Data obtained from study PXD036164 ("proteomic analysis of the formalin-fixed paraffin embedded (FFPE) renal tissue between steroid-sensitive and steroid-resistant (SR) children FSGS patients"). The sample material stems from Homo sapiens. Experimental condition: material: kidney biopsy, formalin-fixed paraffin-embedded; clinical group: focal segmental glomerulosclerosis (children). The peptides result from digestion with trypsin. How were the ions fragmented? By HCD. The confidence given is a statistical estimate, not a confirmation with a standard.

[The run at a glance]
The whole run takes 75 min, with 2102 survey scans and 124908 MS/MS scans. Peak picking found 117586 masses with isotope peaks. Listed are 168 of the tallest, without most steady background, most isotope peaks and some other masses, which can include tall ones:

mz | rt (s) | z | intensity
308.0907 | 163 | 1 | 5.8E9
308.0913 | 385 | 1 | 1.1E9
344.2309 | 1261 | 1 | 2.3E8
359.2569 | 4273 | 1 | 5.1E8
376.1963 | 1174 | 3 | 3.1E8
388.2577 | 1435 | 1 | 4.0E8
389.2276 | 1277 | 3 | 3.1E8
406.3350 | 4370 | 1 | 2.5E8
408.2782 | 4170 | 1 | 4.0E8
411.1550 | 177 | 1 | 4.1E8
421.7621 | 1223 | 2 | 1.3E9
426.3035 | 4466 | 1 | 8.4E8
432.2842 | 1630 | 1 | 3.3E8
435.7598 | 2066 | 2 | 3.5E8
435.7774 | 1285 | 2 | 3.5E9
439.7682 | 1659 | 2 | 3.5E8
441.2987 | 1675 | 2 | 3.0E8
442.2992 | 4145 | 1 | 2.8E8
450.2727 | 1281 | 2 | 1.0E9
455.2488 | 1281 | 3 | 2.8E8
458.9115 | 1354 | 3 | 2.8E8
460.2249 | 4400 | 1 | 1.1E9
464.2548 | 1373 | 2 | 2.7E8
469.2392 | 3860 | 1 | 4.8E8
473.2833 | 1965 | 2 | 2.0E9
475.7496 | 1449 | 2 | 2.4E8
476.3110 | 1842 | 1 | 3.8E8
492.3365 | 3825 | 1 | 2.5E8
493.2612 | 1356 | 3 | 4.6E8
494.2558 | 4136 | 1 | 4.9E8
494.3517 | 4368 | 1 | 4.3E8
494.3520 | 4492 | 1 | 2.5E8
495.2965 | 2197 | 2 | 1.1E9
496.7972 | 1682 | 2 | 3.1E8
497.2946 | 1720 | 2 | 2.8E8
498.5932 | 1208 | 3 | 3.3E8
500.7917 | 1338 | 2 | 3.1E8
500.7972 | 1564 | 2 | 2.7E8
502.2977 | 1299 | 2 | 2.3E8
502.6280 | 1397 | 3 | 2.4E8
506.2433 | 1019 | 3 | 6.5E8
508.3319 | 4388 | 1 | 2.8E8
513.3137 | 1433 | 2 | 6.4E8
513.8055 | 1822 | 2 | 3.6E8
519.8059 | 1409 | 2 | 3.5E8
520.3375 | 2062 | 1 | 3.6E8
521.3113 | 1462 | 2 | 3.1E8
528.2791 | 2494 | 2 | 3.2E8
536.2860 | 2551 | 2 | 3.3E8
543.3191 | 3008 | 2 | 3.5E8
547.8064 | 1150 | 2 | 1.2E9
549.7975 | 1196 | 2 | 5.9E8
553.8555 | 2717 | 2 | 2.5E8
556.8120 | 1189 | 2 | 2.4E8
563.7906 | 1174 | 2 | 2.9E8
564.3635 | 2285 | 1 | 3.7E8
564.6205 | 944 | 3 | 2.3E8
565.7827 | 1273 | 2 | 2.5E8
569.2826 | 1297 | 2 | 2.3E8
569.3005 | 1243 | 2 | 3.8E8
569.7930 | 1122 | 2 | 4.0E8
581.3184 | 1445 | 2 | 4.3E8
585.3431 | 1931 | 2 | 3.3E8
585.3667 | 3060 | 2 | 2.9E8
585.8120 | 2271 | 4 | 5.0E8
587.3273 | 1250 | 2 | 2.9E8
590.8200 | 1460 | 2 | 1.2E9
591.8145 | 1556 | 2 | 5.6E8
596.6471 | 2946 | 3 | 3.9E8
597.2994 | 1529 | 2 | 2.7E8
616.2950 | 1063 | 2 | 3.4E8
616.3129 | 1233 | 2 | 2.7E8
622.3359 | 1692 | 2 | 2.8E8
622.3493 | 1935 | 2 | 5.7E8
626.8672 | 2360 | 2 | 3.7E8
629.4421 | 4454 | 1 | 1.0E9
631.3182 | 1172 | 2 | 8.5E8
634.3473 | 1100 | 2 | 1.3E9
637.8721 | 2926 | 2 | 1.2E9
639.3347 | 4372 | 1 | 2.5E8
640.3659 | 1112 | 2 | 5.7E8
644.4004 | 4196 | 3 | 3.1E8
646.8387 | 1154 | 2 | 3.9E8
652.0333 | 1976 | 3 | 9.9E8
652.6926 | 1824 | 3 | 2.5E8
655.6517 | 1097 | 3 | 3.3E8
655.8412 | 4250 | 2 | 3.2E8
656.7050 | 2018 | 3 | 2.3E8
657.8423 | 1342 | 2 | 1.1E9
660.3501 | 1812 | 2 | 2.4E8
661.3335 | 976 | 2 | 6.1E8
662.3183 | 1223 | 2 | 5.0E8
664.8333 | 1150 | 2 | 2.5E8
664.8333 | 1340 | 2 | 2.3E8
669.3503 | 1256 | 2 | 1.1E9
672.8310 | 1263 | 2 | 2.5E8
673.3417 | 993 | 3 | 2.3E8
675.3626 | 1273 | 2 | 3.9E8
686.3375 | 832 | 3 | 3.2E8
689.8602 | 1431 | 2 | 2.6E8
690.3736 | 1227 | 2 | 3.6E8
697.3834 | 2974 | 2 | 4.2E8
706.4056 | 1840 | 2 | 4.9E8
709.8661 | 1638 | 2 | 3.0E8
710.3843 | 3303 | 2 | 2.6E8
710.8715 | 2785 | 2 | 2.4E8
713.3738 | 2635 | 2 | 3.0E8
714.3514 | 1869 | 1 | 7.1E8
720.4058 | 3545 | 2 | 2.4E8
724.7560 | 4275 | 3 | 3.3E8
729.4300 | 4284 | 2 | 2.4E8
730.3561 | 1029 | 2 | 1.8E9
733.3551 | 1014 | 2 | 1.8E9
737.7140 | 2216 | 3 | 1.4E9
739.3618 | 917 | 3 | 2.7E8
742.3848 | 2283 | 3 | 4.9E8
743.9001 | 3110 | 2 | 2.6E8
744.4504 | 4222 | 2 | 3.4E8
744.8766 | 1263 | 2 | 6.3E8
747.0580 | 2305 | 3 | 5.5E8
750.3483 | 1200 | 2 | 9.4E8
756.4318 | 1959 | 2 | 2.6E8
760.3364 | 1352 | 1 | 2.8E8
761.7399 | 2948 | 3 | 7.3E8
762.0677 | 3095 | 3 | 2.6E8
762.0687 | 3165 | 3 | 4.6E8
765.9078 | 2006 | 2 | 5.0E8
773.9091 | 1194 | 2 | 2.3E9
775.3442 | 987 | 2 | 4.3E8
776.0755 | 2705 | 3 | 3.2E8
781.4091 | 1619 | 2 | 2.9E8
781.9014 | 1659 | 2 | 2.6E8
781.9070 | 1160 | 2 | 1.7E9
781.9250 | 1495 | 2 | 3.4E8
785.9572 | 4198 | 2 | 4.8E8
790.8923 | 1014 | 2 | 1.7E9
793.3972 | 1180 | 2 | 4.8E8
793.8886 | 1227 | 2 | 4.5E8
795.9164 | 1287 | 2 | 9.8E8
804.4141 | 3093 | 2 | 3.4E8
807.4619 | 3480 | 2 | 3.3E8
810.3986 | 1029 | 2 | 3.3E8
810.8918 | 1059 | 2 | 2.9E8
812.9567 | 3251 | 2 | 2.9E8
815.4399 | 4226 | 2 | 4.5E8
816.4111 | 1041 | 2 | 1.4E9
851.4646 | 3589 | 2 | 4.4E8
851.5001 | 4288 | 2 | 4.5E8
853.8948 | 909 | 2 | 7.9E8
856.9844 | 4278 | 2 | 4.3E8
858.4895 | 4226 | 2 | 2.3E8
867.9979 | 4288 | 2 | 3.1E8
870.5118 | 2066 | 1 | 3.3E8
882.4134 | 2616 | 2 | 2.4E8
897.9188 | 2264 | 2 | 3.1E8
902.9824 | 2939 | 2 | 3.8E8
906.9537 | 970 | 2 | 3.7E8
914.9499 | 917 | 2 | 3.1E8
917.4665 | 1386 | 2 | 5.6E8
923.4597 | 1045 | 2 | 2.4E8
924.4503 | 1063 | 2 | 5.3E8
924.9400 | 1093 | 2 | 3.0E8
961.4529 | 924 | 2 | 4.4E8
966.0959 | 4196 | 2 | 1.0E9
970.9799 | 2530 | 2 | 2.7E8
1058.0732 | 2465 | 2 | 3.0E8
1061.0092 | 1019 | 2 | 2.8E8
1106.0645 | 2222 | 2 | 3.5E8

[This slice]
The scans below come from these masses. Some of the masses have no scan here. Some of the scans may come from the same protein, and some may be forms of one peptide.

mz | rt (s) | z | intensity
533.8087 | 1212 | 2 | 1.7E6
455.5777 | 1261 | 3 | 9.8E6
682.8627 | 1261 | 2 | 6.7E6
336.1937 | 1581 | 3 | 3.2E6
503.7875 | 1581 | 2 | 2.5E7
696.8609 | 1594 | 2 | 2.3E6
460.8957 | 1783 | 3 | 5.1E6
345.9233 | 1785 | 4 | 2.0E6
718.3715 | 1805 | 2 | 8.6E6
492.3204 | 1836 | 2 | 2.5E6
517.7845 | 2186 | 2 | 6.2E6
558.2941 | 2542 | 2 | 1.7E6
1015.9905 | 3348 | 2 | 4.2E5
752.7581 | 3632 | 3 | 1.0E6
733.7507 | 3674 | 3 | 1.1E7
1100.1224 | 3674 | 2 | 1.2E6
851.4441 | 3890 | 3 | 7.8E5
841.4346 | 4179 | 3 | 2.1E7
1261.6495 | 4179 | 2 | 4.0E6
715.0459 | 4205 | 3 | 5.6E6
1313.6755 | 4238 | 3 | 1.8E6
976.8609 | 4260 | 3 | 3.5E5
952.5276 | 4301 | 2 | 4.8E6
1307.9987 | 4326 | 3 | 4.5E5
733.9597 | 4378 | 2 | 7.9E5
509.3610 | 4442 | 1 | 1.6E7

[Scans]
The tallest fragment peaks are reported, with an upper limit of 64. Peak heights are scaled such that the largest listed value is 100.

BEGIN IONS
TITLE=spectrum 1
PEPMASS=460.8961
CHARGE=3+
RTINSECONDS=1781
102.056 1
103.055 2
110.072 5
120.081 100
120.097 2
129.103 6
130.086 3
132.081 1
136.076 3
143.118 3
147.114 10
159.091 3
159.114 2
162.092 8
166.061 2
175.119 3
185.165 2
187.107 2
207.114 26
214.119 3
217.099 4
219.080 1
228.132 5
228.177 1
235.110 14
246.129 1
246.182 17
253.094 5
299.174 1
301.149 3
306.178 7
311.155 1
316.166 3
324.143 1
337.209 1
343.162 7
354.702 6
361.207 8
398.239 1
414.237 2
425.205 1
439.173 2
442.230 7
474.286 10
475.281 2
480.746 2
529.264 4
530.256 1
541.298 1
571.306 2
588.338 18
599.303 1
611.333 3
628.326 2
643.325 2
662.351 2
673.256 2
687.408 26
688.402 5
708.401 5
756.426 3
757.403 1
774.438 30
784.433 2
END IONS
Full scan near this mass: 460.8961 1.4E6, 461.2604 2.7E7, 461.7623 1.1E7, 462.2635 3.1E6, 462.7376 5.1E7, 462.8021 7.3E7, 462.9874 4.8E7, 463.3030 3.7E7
Identified fragments:
* 110.072 = immonium H
* 120.081 = immonium F
* 159.091 = immonium W
* 175.119 = y1
* 207.114 = a2
* 217.099 = b2-H2O
* 235.110 = b2
* 253.094 = internal HD
* 306.178 = y4 2+
* 354.702 = y5 2+
* 361.207 = y2
* 439.173 = internal WHD
* 474.286 = y3
* 480.746 = y7 2+
* 611.333 = y4
* 708.401 = y5
Proposed peptide: FSWHDPHLWR (confidence 0.99)
From: Protein amnionless (AMN, Q9BXJ7)

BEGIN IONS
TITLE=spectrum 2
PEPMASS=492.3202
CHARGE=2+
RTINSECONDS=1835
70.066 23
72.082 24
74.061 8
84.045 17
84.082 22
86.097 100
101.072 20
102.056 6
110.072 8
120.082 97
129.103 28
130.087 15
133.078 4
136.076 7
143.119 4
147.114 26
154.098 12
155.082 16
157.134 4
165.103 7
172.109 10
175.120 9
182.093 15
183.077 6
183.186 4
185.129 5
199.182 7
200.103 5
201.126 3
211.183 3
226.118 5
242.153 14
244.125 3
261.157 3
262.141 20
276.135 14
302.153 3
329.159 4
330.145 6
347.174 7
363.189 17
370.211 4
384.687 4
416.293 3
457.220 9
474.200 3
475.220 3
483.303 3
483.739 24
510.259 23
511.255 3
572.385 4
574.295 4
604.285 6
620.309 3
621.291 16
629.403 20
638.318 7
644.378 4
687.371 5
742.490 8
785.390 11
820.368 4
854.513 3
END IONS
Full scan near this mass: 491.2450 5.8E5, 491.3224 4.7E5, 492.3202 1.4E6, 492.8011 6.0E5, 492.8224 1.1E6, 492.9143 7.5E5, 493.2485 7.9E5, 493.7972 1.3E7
Identified fragments:
* 72.082 = immonium V
* 84.082 = immonium K-NH3
* 86.097 = immonium L/I
* 101.072 = a2
* 129.103 = y1-H2O
* 130.087 = y1-NH3
* 147.114 = y1
* 242.153 = b3
* 370.211 = internal GGVK[+27.9949]
* 416.293 = y3
* 572.385 = y5
* 629.403 = y6
* 742.490 = y7
Proposed peptide: AGLIGGVK[+27.9949]LK (confidence 0.70); something else (confidence 0.30)
From: Aromatic-L-amino-acid decarboxylase (DDC, P20711), if the peptide is right

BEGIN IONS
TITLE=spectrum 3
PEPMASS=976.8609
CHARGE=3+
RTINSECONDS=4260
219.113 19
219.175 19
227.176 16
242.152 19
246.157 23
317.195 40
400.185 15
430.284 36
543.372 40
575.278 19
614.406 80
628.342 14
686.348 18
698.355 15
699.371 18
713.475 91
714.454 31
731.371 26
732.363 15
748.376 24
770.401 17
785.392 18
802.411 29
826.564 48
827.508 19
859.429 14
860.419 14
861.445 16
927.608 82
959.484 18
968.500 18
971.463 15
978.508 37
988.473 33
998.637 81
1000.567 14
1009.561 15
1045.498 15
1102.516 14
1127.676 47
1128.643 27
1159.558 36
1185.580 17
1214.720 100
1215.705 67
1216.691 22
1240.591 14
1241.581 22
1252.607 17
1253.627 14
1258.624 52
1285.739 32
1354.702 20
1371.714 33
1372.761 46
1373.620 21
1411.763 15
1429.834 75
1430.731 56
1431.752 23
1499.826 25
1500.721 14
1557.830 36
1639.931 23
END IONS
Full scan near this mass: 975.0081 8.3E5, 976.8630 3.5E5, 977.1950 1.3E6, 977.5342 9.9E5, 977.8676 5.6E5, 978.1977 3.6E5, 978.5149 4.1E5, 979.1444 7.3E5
Identified fragments:
* 219.113 = b2
* 227.176 = internal LL
* 242.152 = internal IQ
* 246.157 = y2
* 317.195 = y3
* 400.185 = internal NEK[+27.9949]
* 430.284 = y4
* 543.372 = y5
* 575.278 = b5
* 614.406 = y6
* 686.348 = b14 2+
* 713.475 = y7
* 731.371 = b6
* 785.392 = b7-NH3
* 802.411 = b7
* 826.564 = y8
* 859.429 = b8
* 927.608 = y9
* 971.463 = b9-NH3
* 988.473 = b9
* 998.637 = y10
* 1045.498 = b10
* 1102.516 = b11
* 1127.676 = y11
* 1159.558 = b12
* 1214.720 = y12
* 1240.591 = b13-H2O
* 1241.581 = b13-NH3
* 1258.624 = b13
* 1285.739 = y13
* 1371.714 = b14
* 1372.761 = y14
* 1411.763 = y15-H2O
* 1557.830 = y16
Proposed peptide: AFLNEK[+27.9949]AGEGGGVIQGSASEATLVALLAAR (confidence 0.85); something else (confidence 0.15)
From: Aromatic-L-amino-acid decarboxylase (DDC, P20711)

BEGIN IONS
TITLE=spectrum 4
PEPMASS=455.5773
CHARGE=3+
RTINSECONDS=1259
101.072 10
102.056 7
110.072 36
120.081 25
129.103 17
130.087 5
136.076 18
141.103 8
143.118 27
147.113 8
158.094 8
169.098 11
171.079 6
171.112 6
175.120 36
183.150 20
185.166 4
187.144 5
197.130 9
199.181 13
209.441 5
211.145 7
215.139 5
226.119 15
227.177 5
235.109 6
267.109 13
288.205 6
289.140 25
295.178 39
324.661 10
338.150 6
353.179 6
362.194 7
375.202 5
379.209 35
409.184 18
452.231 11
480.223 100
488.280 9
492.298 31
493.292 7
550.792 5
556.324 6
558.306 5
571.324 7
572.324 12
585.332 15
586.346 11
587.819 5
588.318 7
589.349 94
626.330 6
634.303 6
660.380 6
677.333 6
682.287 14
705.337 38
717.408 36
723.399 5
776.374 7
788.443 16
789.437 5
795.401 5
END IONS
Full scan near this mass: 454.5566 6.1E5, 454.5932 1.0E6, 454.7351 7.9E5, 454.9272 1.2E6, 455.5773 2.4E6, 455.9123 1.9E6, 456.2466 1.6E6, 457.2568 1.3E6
Identified fragments:
* 102.056 = immonium E
* 110.072 = immonium H
* 120.081 = immonium F
* 141.103 = internal AP-CO
* 143.118 = internal LG-CO
* 158.094 = y1-NH3
* 169.098 = internal AP
* 171.112 = internal LG
* 175.120 = y1
* 183.150 = internal PL-CO
* 211.145 = internal PL
* 226.119 = internal PAG
* 267.109 = b2
* 289.140 = b6 2+
* 295.178 = y5 2+
* 324.661 = b7 2+
* 338.150 = b3
* 379.209 = y3
* 409.184 = b4
* 452.231 = a5
* 480.223 = b5
* 492.298 = y4
* 572.324 = y5-NH3
* 589.349 = y5
* 660.380 = y6
* 705.337 = b8
* 717.408 = y7
* 776.374 = b9
* 788.443 = y8
Proposed peptide: HEAAAPAGAPLGFR (confidence 0.99)
From: Protein amnionless (AMN, Q9BXJ7)

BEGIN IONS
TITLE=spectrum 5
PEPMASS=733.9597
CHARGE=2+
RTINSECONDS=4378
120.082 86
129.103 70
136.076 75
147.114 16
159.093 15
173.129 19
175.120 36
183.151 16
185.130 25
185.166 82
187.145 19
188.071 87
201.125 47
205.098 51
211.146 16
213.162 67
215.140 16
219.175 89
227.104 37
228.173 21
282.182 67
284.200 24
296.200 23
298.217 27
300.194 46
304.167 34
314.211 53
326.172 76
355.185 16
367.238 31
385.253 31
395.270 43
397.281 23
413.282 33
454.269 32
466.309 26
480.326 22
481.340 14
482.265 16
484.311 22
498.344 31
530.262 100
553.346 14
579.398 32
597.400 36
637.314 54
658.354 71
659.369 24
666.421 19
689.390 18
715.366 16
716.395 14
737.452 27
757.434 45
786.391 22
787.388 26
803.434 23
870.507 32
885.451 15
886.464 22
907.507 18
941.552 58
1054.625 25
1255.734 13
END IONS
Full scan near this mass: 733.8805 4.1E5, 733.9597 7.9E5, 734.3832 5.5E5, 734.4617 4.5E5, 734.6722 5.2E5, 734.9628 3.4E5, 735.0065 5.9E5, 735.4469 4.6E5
Identified fragments:
* 159.093 = immonium W
* 185.166 = a2
* 205.098 = y1
* 213.162 = b2
* 282.182 = b3-H2O
* 284.200 = internal ALV
* 296.200 = internal LSL-H2O
* 300.194 = b3
* 304.167 = y2
* 314.211 = internal LSL
* 326.172 = internal PEV
* 395.270 = b4-H2O
* 397.281 = internal LALV
* 413.282 = b4
* 454.269 = internal VKPE
* 530.262 = y4
* 597.400 = b6
* 658.354 = y5
* 757.434 = y6
* 870.507 = y7
* 941.552 = y8
* 1054.625 = y9
Proposed peptide: VLSLLALVKPEVW (confidence 0.99)
From: Proteasome activator complex subunit 2 (PSME2, Q9UL46)

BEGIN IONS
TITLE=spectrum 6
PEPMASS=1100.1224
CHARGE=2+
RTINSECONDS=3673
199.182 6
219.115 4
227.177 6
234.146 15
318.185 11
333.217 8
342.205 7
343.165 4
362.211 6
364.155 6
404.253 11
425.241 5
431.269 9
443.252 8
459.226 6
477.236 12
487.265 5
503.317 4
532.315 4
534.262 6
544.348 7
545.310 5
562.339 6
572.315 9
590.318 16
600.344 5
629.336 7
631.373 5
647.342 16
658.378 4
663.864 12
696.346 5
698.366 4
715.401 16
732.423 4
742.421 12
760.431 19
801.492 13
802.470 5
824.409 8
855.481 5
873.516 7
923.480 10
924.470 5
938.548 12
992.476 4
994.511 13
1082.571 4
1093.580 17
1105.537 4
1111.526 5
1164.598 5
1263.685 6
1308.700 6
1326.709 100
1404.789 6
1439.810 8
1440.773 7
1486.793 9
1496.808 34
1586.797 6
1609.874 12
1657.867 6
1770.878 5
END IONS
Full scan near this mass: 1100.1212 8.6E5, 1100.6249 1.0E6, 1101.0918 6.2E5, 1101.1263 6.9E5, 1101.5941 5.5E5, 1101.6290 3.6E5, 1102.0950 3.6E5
Identified fragments:
* 199.182 = a2
* 227.177 = b2
* 234.146 = y2
* 318.185 = internal FLG
* 333.217 = y3
* 342.205 = b3
* 362.211 = internal TFL
* 364.155 = internal DTF
* 404.253 = y4
* 425.241 = b4-H2O
* 431.269 = internal FLGL
* 443.252 = b4
* 477.236 = internal LDTF
* 503.317 = y5
* 572.315 = b5-H2O
* 590.318 = b5
* 631.373 = y6
* 663.864 = y12 2+
* 696.346 = internal PQYHGL
* 742.421 = b7-H2O
* 760.431 = b7
* 801.492 = y8
* 873.516 = b8
* 938.548 = y9
* 1308.700 = y12-H2O
* 1326.709 = y12
* 1439.810 = y13
* 1496.808 = y14
Proposed peptide: ILDTFLGLPQYHGLQVAVSK (confidence 0.99)
From: Protein amnionless (AMN, Q9BXJ7)

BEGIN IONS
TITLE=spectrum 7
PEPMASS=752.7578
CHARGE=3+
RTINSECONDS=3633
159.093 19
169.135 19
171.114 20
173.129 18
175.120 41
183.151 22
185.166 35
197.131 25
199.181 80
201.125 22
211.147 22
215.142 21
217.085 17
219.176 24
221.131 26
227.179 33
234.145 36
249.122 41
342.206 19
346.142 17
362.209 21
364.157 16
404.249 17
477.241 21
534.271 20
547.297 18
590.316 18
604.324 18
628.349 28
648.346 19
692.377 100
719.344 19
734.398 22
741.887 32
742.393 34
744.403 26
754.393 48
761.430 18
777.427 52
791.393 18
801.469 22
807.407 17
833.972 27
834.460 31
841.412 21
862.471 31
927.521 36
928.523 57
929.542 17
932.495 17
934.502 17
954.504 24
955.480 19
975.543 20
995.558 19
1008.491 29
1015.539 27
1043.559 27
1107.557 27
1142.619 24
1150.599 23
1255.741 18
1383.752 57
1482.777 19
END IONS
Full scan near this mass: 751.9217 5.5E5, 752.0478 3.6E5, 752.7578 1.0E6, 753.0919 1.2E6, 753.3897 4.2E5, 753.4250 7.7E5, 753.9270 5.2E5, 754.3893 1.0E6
Identified fragments:
* 199.181 = a2
* 227.179 = b2
* 234.145 = y2
* 342.206 = b3
* 362.209 = internal TFL
* 404.249 = y4
* 590.316 = b5
* 692.377 = y12 2+
* 777.427 = y14 2+
* 801.469 = y8
* 833.972 = y15 2+
* 995.558 = y9
* 1015.539 = y18 2+
* 1383.752 = y12
Proposed peptide: ILDTFLGLPQYH[+57.0215]GLQVAVSK (confidence 0.35); something else (confidence 0.65)
From: Protein amnionless (AMN, Q9BXJ7), if the peptide is right

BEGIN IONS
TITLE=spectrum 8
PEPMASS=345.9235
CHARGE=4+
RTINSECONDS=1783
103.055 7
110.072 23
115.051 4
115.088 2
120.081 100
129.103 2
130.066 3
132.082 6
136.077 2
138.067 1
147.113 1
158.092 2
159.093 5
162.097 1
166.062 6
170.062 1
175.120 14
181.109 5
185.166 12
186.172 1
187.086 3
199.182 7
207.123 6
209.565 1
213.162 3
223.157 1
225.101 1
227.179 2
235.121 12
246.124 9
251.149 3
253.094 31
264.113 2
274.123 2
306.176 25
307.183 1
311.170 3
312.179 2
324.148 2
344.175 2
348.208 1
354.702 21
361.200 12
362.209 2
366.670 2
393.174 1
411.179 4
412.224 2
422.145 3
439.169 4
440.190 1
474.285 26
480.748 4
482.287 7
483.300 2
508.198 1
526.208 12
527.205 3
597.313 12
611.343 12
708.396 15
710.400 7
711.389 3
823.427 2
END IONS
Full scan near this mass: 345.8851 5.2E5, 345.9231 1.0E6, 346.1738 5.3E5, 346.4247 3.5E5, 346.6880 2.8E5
The same neutral mass as scan 1, at another charge and at about the same time. The peaks in common include that scan's y1, y2, y3, y4, y4 2+, y5, y5 2+ and y7 2+.
Identified fragments:
* 110.072 = immonium H
* 120.081 = immonium F
* 158.092 = y1-NH3
* 159.093 = immonium W
* 175.120 = y1
* 207.123 = internal PH-CO
* 223.157 = internal HL-CO
* 225.101 = internal HD-CO
* 235.121 = internal PH
* 246.124 = internal SW-CO
* 251.149 = internal HL
* 253.094 = internal HD
* 274.123 = internal SW
* 306.176 = y4 2+
* 324.148 = internal WH
* 344.175 = y2-NH3
* 348.208 = internal PHL
* 354.702 = y5 2+
* 361.200 = y2
* 411.179 = internal SWH
* 474.285 = y3
* 480.748 = y7 2+
* 526.208 = internal SWHD
* 611.343 = y4
* 708.396 = y5
* 823.427 = y6
Proposed peptide: FSWHDPHLWR (confidence 0.99)
From: Protein amnionless (AMN, Q9BXJ7)

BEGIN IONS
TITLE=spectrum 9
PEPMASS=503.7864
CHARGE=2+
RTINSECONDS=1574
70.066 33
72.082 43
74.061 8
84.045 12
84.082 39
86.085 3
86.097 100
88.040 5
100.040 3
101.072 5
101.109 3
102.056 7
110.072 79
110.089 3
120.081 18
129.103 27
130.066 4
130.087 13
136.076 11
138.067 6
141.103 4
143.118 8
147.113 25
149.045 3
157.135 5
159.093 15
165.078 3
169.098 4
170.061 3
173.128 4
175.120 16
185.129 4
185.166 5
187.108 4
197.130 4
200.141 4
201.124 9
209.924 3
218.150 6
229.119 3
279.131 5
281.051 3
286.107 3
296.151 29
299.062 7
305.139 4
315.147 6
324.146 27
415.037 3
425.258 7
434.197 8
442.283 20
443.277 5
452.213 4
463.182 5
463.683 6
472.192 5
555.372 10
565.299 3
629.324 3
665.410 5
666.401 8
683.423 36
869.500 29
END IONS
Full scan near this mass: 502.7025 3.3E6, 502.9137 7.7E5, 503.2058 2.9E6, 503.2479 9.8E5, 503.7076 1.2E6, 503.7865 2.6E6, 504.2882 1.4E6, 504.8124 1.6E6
Identified fragments:
* 70.066 = immonium P
* 84.045 = immonium Q-NH3
* 86.097 = immonium L/I
* 101.072 = immonium Q
* 110.072 = immonium H
* 159.093 = immonium W
* 175.120 = y1
* 296.151 = a2
* 315.147 = internal WQ
* 324.146 = b2
* 425.258 = y4-NH3
* 434.197 = b3-H2O
* 442.283 = y4
* 452.213 = b3
* 555.372 = y5
* 565.299 = b4
* 666.401 = y6-NH3
* 683.423 = y6
* 869.500 = y7
Proposed peptide: HWQIPLGR (confidence 0.99)
From: Aromatic-L-amino-acid decarboxylase (DDC, P20711)

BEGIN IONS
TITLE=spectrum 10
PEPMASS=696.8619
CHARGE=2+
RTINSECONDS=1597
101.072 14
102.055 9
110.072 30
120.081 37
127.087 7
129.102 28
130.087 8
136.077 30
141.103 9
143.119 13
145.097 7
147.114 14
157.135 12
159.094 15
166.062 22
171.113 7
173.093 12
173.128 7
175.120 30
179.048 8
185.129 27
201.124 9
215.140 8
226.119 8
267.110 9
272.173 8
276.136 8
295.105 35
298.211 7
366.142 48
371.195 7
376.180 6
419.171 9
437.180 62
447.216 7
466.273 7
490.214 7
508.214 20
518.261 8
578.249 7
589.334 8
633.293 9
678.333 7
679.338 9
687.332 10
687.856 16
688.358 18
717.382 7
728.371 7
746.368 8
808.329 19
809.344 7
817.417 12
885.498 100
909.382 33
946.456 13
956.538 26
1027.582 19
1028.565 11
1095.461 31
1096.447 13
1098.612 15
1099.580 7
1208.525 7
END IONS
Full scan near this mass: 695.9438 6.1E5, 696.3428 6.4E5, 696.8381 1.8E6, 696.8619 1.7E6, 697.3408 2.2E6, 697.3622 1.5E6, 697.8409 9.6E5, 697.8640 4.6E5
Against scan 4, the neutral mass is about 28.00 Da heavier. Shared peaks include scan 4's y1. Moved by the same mass: scan 4's b2 to 295.105, b3 to 366.142, b4 to 437.180, b5 to 508.214.
Identified fragments:
* 102.055 = immonium E
* 110.072 = immonium H
* 120.081 = immonium F
* 143.119 = internal LG-CO
* 166.062 = b1
* 171.113 = internal LG
* 175.120 = y1
* 226.119 = internal PAG
* 267.110 = a2
* 295.105 = b2
* 366.142 = b3
* 419.171 = b4-H2O
* 437.180 = b4
* 490.214 = b5-H2O
* 508.214 = b5
* 687.856 = precursor-H2O 2+
* 688.358 = precursor-H2O 2+ M+1
* 885.498 = y9
* 956.538 = y10
* 1027.582 = y11
* 1098.612 = y12
Proposed peptide: [+27.9949]-HEAAAPAGAPLGFR (confidence 0.90)
From: Protein amnionless (AMN, Q9BXJ7)

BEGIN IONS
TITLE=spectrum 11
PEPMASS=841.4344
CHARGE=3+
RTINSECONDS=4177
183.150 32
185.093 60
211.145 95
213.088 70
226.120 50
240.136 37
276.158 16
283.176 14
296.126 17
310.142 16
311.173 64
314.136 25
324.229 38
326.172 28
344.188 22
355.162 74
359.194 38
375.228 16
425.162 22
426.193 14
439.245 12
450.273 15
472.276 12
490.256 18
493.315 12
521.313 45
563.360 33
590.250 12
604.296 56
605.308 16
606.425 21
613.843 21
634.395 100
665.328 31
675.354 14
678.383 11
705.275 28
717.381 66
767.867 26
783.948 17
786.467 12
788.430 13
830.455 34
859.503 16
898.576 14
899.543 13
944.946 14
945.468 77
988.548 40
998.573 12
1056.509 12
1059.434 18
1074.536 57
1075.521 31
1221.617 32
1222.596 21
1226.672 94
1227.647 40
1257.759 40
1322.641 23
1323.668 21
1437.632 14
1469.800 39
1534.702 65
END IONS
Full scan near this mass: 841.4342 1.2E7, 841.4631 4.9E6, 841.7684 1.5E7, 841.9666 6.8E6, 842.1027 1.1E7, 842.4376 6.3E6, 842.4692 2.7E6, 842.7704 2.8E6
Identified fragments:
* 183.150 = a2
* 211.145 = b2
* 240.136 = internal PAA
* 276.158 = y2
* 296.126 = internal PDT-H2O
* 311.173 = internal PAAA
* 314.136 = internal PDT
* 324.229 = b3
* 355.162 = internal PQE
* 359.194 = y6 2+
* 375.228 = y3
* 490.256 = y4
* 563.360 = b6
* 590.250 = internal PDTFE
* 604.296 = y5
* 634.395 = b7
* 705.275 = internal PDTFED
* 717.381 = y6
* 767.867 = y13 2+
* 830.455 = y7
* 859.503 = b9
* 944.946 = y16 2+
* 988.548 = b10
* 1056.509 = y9-H2O
* 1074.536 = y9
* 1221.617 = y10
* 1322.641 = y11
* 1534.702 = y13
Proposed peptide: PLIPAAAPQEPDTFEDIINDVEK (confidence 0.99)
From: Aromatic-L-amino-acid decarboxylase (DDC, P20711)

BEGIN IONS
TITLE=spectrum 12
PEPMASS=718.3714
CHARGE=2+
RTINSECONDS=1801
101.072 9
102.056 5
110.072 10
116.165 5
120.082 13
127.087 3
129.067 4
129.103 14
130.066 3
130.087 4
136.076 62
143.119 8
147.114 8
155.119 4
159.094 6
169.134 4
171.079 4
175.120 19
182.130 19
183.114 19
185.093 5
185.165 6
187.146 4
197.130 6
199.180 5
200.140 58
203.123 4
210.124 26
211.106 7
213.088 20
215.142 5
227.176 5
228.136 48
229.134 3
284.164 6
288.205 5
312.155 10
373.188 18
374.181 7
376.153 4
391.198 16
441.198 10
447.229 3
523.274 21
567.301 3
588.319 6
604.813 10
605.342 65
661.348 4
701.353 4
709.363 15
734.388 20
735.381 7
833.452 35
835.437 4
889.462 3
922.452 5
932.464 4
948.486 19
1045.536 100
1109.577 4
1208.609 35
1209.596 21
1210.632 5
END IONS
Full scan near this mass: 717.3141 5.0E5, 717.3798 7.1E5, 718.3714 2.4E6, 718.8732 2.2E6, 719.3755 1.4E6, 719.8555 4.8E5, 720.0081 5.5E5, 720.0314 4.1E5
Identified fragments:
* 101.072 = a1
* 102.056 = immonium E
* 136.076 = immonium Y
* 175.120 = y1
* 185.093 = internal PD-CO
* 200.140 = a2
* 210.124 = b2-H2O
* 211.106 = b2-NH3
* 213.088 = internal PD
* 228.136 = b2
* 288.205 = y2
* 312.155 = internal PDV
* 373.188 = b3-H2O
* 376.153 = internal YPD
* 391.198 = b3
* 441.198 = internal PDVE
* 523.274 = y9 2+
* 588.319 = y5-NH3
* 604.813 = y10 2+
* 605.342 = y5
* 709.363 = precursor-H2O 2+
* 734.388 = y6
* 833.452 = y7
* 948.486 = y8
* 1045.536 = y9
* 1208.609 = y10
Proposed peptide: QVYPDVEPGYLR (confidence 0.99)
From: Aromatic-L-amino-acid decarboxylase (DDC, P20711)

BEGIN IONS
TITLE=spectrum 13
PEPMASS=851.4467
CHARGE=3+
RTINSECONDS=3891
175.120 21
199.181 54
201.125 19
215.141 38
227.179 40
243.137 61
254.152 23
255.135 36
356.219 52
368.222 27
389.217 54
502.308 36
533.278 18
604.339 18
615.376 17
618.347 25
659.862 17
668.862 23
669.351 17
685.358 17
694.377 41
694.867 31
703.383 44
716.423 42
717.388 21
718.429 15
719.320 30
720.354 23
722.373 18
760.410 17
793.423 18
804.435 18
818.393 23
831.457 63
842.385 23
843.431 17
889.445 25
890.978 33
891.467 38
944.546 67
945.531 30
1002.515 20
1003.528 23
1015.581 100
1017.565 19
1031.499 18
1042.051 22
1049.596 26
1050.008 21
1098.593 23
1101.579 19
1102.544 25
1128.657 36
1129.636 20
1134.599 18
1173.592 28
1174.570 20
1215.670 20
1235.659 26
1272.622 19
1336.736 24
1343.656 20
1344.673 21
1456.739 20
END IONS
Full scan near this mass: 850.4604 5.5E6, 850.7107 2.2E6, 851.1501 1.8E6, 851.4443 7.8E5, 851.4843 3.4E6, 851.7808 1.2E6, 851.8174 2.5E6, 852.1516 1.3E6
Identified fragments:
* 175.120 = y1
* 199.181 = a2
* 227.179 = b2
* 356.219 = b3
* 720.354 = y13-NH3 2+
* 722.373 = y6
* 890.978 = y16 2+
* 1031.499 = y8
* 1050.008 = b20-NH3 2+
* 1102.544 = y9
* 1272.622 = y11
* 1343.656 = y12
* 1456.739 = y13
Proposed peptide: LLEVSDDPQVLAVAAH[+57.0215]DVGEYVR (confidence 0.35); something else (confidence 0.65)
From: V-type proton ATPase subunit H (ATP6V1H, Q9UI12), if the peptide is right

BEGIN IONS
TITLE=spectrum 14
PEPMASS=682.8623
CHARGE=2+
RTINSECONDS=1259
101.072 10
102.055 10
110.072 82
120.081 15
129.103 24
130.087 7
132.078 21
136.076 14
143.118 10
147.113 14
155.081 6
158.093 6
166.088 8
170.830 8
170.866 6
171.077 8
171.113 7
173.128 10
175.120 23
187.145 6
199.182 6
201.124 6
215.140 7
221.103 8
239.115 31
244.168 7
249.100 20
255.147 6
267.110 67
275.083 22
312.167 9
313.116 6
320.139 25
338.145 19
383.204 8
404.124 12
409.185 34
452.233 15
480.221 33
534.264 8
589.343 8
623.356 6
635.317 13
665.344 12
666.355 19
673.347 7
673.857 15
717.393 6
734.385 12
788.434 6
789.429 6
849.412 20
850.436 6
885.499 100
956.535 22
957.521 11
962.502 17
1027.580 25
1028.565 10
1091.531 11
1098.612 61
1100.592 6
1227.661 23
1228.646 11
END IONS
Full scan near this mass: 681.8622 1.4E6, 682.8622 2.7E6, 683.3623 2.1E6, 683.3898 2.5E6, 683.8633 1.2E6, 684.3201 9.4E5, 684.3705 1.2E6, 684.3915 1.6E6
Same neutral mass as scan 4, in a different charge state and at about the same time. The peaks in common include scan 4's b2, b3, b4, b5, y1, y5 and y8.
Identified fragments:
* 102.055 = immonium E
* 110.072 = immonium H
* 120.081 = immonium F
* 143.118 = internal LG-CO
* 158.093 = y1-NH3
* 171.113 = internal LG
* 175.120 = y1
* 239.115 = a2
* 249.100 = b2-H2O
* 267.110 = b2
* 320.139 = b3-H2O
* 338.145 = b3
* 409.185 = b4
* 480.221 = b5
* 589.343 = y5
* 673.857 = precursor-H2O 2+
* 788.434 = y8
* 885.499 = y9
* 956.535 = y10
* 1027.580 = y11
* 1098.612 = y12
* 1227.661 = y13
Proposed peptide: HEAAAPAGAPLGFR (confidence 0.99)
From: Protein amnionless (AMN, Q9BXJ7)
Likely interfering peptide: NC[+57.0215]ELDVTC[+57.0215]NIK (2+), giving y1 147.113, b2 275.083, b3 404.124, y5 635.317, y6 734.385, y7 849.412, y8 962.502

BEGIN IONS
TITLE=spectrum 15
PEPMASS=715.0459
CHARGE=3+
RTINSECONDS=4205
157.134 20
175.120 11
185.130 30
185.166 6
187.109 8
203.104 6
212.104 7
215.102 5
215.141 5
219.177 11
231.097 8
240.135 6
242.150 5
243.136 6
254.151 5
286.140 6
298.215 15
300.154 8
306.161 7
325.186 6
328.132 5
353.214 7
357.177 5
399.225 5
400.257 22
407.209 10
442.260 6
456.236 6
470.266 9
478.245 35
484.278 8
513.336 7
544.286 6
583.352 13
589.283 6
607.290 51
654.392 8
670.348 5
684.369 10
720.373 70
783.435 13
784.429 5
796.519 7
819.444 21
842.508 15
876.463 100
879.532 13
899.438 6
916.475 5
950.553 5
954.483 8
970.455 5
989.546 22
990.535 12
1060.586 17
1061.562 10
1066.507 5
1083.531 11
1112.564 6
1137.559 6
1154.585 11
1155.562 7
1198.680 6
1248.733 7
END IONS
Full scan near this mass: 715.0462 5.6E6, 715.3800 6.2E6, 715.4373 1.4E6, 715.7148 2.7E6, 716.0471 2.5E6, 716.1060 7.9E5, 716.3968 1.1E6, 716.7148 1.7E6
Identified fragments:
* 157.134 = a2
* 175.120 = y1
* 185.130 = b2
* 187.109 = internal DV-CO
* 215.102 = internal DV
* 215.141 = internal LE-CO
* 242.150 = internal ALG
* 243.136 = internal LE
* 286.140 = internal ADV
* 298.215 = b3
* 306.161 = y2
* 357.177 = internal ADVA
* 399.225 = internal LADV
* 407.209 = y3
* 478.245 = y4
* 484.278 = b5
* 583.352 = b6
* 589.283 = y5-H2O
* 607.290 = y5
* 654.392 = b7
* 720.373 = y6
* 783.435 = b8
* 819.444 = y7
* 876.463 = y8
* 954.483 = b10
* 989.546 = y9
* 1060.586 = y10
* 1066.507 = b11-NH3
* 1083.531 = b11
* 1137.559 = b12-NH3
* 1154.585 = b12
Proposed peptide: ALLADVAENGEALGVLEATMR (confidence 0.99)
From: Protein amnionless (AMN, Q9BXJ7)

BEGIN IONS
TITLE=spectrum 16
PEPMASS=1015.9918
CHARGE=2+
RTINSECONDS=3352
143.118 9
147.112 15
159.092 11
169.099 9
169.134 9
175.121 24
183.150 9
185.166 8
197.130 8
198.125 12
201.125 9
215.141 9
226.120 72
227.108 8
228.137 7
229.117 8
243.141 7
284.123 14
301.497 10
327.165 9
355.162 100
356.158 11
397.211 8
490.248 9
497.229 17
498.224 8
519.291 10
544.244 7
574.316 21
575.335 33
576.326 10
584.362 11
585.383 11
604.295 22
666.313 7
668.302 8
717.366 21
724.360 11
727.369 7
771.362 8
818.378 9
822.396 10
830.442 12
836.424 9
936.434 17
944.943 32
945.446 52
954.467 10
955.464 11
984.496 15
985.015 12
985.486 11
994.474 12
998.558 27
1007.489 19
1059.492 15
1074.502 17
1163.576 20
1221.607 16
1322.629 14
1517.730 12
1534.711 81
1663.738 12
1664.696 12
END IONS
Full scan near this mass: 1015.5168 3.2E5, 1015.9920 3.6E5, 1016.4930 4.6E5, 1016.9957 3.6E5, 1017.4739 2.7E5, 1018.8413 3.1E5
Relative to scan 11, the neutral mass is about 491.31 Da lighter. The peaks in common include scan 11's y4, y5, y6, y7, y10, y11, y13 and y16 2+. Shifted by that mass: that scan's b10 to 497.229 (b5 here).
Identified fragments:
* 147.112 = y1
* 490.248 = y4
* 497.229 = b5
* 604.295 = y5
* 717.366 = y6
* 830.442 = y7
* 936.434 = y16-NH3 2+
* 944.943 = y16 2+
* 945.446 = y16 2+ M+1
* 1074.502 = y9
* 1221.607 = y10
* 1322.629 = y11
* 1517.730 = y13-NH3
* 1534.711 = y13
* 1663.738 = y14
Proposed peptide: AAPQEPDTFEDIINDVEK (confidence 0.99)
From: Aromatic-L-amino-acid decarboxylase (DDC, P20711)

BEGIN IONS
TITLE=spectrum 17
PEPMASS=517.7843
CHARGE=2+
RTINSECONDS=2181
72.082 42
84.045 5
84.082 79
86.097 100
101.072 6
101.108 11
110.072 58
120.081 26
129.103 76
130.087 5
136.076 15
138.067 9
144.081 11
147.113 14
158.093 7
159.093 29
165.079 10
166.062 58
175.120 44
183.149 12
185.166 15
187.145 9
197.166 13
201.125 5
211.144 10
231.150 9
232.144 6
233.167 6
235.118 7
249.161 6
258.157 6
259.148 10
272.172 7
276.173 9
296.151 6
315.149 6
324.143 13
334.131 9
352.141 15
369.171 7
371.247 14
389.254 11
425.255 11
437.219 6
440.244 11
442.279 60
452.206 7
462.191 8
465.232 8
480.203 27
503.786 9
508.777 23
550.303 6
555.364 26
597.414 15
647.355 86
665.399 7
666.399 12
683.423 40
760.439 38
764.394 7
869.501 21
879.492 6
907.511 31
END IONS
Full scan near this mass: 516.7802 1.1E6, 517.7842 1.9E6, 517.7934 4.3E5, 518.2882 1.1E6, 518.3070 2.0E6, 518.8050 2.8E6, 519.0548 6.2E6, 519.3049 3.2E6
Compared with scan 9, the neutral mass is about 28.00 Da heavier. Shared peaks include scan 9's y1, y4, y5, y6 and y7. Moved by the same mass: scan 9's b2 to 352.141, b3 to 480.203.
Identified fragments:
* 84.045 = immonium Q-NH3
* 86.097 = immonium L/I
* 101.072 = immonium Q
* 110.072 = immonium H
* 138.067 = a1
* 158.093 = y1-NH3
* 159.093 = immonium W
* 166.062 = b1
* 175.120 = y1
* 183.149 = internal IP-CO
* 211.144 = internal IP
* 232.144 = y2
* 315.149 = internal WQ
* 334.131 = b2-H2O
* 352.141 = b2
* 425.255 = y4-NH3
* 442.279 = y4
* 452.206 = a3
* 462.191 = b3-H2O
* 480.203 = b3
* 508.777 = precursor-H2O 2+
* 555.364 = y5
* 666.399 = y6-NH3
* 683.423 = y6
* 869.501 = y7
Proposed peptide: [+27.9949]-HWQIPLGR (confidence 0.90)
From: Aromatic-L-amino-acid decarboxylase (DDC, P20711)

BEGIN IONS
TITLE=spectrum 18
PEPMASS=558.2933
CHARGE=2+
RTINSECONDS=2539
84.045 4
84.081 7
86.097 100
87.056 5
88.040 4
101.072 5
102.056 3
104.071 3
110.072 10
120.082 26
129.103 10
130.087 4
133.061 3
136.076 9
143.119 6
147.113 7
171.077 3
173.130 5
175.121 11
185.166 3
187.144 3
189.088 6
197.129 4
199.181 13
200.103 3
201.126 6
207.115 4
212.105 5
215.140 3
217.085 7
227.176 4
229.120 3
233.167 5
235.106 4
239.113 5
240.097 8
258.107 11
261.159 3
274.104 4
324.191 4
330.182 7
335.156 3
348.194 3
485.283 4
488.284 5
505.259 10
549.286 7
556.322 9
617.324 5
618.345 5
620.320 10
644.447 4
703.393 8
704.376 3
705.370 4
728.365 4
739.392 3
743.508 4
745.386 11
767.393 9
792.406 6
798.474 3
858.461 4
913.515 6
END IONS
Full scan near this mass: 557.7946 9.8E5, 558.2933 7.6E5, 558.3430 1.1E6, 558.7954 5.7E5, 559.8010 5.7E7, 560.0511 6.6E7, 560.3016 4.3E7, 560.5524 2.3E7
Identified fragments:
* 84.045 = immonium E-H2O
* 86.097 = immonium L/I
* 101.072 = immonium Q
* 102.056 = immonium E
* 175.121 = y1
* 240.097 = b3-H2O
* 258.107 = b3
* 488.284 = y4
* 549.286 = precursor-H2O 2+
* 617.324 = y5
* 728.365 = y6-NH3
* 745.386 = y6
* 858.461 = y7
Proposed peptide: [+27.9949]-ASALQEALER (confidence 0.80); something else (confidence 0.20)
From: Aromatic-L-amino-acid decarboxylase (DDC, P20711), if the peptide is right

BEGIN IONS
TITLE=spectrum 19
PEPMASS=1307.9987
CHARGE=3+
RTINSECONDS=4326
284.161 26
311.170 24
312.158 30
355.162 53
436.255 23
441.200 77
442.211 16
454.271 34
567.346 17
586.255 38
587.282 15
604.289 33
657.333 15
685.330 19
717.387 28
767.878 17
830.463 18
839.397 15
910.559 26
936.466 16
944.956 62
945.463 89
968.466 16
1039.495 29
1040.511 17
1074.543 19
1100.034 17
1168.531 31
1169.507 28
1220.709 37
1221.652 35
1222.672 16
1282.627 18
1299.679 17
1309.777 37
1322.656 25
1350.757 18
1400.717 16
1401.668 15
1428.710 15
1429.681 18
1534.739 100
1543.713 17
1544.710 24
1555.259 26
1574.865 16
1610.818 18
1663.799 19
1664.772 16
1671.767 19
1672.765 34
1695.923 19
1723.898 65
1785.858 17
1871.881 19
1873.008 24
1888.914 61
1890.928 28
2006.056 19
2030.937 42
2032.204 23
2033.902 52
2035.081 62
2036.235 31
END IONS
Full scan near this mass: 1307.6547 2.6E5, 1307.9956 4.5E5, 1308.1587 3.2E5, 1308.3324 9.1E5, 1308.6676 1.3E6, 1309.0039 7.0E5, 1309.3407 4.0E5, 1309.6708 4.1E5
Compared with scan 11, this peptide measures about 1399.69 Da heavier. Recurring here: that scan's y5, y6, y7, y9, y11, y13 2+ and y16 2+. Moved by the same mass: that scan's b2 to 1610.818 (b14 here), b3 to 1723.898 (b15 here).
Identified fragments:
* 312.158 = internal PDV
* 355.162 = internal PQE
* 441.200 = internal PDVE
* 586.255 = b5
* 587.282 = y5-NH3
* 604.289 = y5
* 657.333 = a6
* 685.330 = b6
* 717.387 = y6
* 767.878 = y13 2+
* 830.463 = y7
* 944.956 = y16 2+
* 945.463 = y16 2+ M+1
* 1074.543 = y9
* 1100.034 = y20 2+
* 1322.656 = y11
* 1400.717 = b12
* 1534.739 = y13
* 1610.818 = b14
* 1663.799 = y14
* 1695.923 = a15
* 1723.898 = b15
* 1871.881 = y16-NH3
* 1888.914 = y16
* 2030.937 = y18
Proposed peptide: [-17.0265]-QVYPDVEPGYLRPLIPAAAPQEPDTFEDIINDVEK (confidence 0.90)
From: Aromatic-L-amino-acid decarboxylase (DDC, P20711)

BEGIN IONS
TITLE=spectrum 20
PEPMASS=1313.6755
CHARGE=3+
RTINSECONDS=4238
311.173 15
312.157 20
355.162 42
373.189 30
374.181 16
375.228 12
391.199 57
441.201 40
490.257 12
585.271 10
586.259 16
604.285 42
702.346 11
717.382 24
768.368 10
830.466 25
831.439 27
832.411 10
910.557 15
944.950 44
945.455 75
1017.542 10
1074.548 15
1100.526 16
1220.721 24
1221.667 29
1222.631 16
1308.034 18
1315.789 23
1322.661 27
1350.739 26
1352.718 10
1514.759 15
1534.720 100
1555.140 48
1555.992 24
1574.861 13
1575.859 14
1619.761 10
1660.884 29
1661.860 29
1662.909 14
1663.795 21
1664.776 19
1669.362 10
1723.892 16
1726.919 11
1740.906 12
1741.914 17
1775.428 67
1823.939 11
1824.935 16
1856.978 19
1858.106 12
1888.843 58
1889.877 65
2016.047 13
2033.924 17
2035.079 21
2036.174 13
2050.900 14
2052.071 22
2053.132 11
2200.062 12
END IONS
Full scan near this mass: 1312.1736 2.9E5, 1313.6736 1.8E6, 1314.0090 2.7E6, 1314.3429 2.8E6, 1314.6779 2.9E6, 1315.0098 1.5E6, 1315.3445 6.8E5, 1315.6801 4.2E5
Compared with scan 19, this peptide measures about 17.03 Da heavier. Recurring here: scan 19's y5, y6, y7, y9, y11, y13, y14 and y16 2+. Shifted by that mass: that scan's b6 to 702.346, b15 to 1740.906.
Identified fragments:
* 311.173 = internal PAAA
* 312.157 = internal PDV
* 355.162 = internal PQE
* 373.189 = b3-H2O
* 374.181 = b3-NH3
* 375.228 = y3
* 391.199 = b3
* 441.201 = internal PDVE
* 490.257 = y4
* 585.271 = b5-H2O
* 586.259 = b5-NH3
* 604.285 = y5
* 702.346 = b6
* 717.382 = y6
* 830.466 = y7
* 944.950 = y16 2+
* 945.455 = y16 2+ M+1
* 1017.542 = b19-NH3 2+
* 1074.548 = y9
* 1322.661 = y11
* 1514.759 = b13
* 1534.720 = y13
* 1663.795 = y14
* 1723.892 = b15-NH3
* 1740.906 = b15
* 1741.914 = b15 M+1
* 1823.939 = b33-NH3 2+
Proposed peptide: QVYPDVEPGYLRPLIPAAAPQEPDTFEDIINDVEK (confidence 0.90)
From: Aromatic-L-amino-acid decarboxylase (DDC, P20711)

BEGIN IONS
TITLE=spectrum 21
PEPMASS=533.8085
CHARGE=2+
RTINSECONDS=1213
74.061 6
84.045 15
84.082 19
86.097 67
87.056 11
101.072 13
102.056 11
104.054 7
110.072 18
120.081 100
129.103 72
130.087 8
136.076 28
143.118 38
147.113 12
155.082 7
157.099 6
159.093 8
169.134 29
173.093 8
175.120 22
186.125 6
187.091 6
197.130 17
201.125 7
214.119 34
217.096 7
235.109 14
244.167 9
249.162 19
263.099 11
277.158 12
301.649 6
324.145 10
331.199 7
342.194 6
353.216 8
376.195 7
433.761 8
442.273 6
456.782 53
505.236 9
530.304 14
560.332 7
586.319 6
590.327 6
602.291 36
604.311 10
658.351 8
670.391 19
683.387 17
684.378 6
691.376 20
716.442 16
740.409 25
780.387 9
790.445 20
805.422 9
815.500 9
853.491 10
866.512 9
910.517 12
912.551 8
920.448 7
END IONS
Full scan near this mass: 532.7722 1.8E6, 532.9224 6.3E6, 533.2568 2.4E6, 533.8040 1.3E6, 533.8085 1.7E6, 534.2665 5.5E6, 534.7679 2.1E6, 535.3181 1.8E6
Identified fragments:
* 86.097 = immonium L/I
* 129.103 = a1
* 157.099 = b1
* 175.120 = y1
* 186.125 = a2
* 214.119 = b2
* 342.194 = y7 2+
* 683.387 = y7
* 740.409 = y8
* 853.491 = y9
* 910.517 = y10
Proposed peptide: [+57.0215]-VGLGPGASPVR (confidence 0.85); something else (confidence 0.15)
From: Protein amnionless (AMN, Q9BXJ7)

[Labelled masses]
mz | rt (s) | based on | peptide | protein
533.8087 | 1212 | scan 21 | [+57.0215]-VGLGPGASPVR | AMN
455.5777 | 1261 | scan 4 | HEAAAPAGAPLGFR | AMN
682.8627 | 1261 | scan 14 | HEAAAPAGAPLGFR | AMN
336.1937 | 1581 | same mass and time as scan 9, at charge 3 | HWQIPLGR | DDC
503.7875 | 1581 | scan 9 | HWQIPLGR | DDC
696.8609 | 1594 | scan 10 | [+27.9949]-HEAAAPAGAPLGFR | AMN
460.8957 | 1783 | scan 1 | FSWHDPHLWR | AMN
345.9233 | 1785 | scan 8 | FSWHDPHLWR | AMN
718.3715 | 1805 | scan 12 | QVYPDVEPGYLR | DDC
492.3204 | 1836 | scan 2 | AGLIGGVK[+27.9949]LK (uncertain) | DDC, if the peptide is right
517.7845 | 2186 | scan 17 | [+27.9949]-HWQIPLGR | DDC
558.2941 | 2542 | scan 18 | [+27.9949]-ASALQEALER (uncertain) | DDC, if the peptide is right
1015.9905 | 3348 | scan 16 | AAPQEPDTFEDIINDVEK | DDC
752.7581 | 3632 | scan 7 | ILDTFLGLPQYH[+57.0215]GLQVAVSK (only a guess) | AMN, if the peptide is right
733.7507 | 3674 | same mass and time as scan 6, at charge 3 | ILDTFLGLPQYHGLQVAVSK | AMN
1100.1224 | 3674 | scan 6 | ILDTFLGLPQYHGLQVAVSK | AMN
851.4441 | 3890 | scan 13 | LLEVSDDPQVLAVAAH[+57.0215]DVGEYVR (only a guess) | ATP6V1H, if the peptide is right
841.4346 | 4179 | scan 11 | PLIPAAAPQEPDTFEDIINDVEK | DDC
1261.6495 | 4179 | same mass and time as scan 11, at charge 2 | PLIPAAAPQEPDTFEDIINDVEK | DDC
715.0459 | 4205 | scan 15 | ALLADVAENGEALGVLEATMR | AMN
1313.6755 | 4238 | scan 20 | QVYPDVEPGYLRPLIPAAAPQEPDTFEDIINDVEK | DDC
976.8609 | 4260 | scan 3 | AFLNEK[+27.9949]AGEGGGVIQGSASEATLVALLAAR | DDC
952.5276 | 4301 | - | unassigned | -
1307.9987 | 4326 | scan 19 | [-17.0265]-QVYPDVEPGYLRPLIPAAAPQEPDTFEDIINDVEK | DDC
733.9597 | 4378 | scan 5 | VLSLLALVKPEVW | PSME2
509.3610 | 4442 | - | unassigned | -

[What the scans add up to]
- Scans 1, 4, 6, 8, 10, 14, 15 and 21: 5 peptides of Protein amnionless (AMN, Q9BXJ7). These scans cover residues 110-119, 152-162, 274-293, 327-347 and 394-407 of its 453 residues. Scan 7 may belong here too.
- Scans 3, 9, 11, 12, 16, 17, 19 and 20: 6 peptides of Aromatic-L-amino-acid decarboxylase (DDC, P20711). These scans cover residues 28-62, 131-160 and 348-355 of its 480 residues. Scans 2 and 18 may belong here too.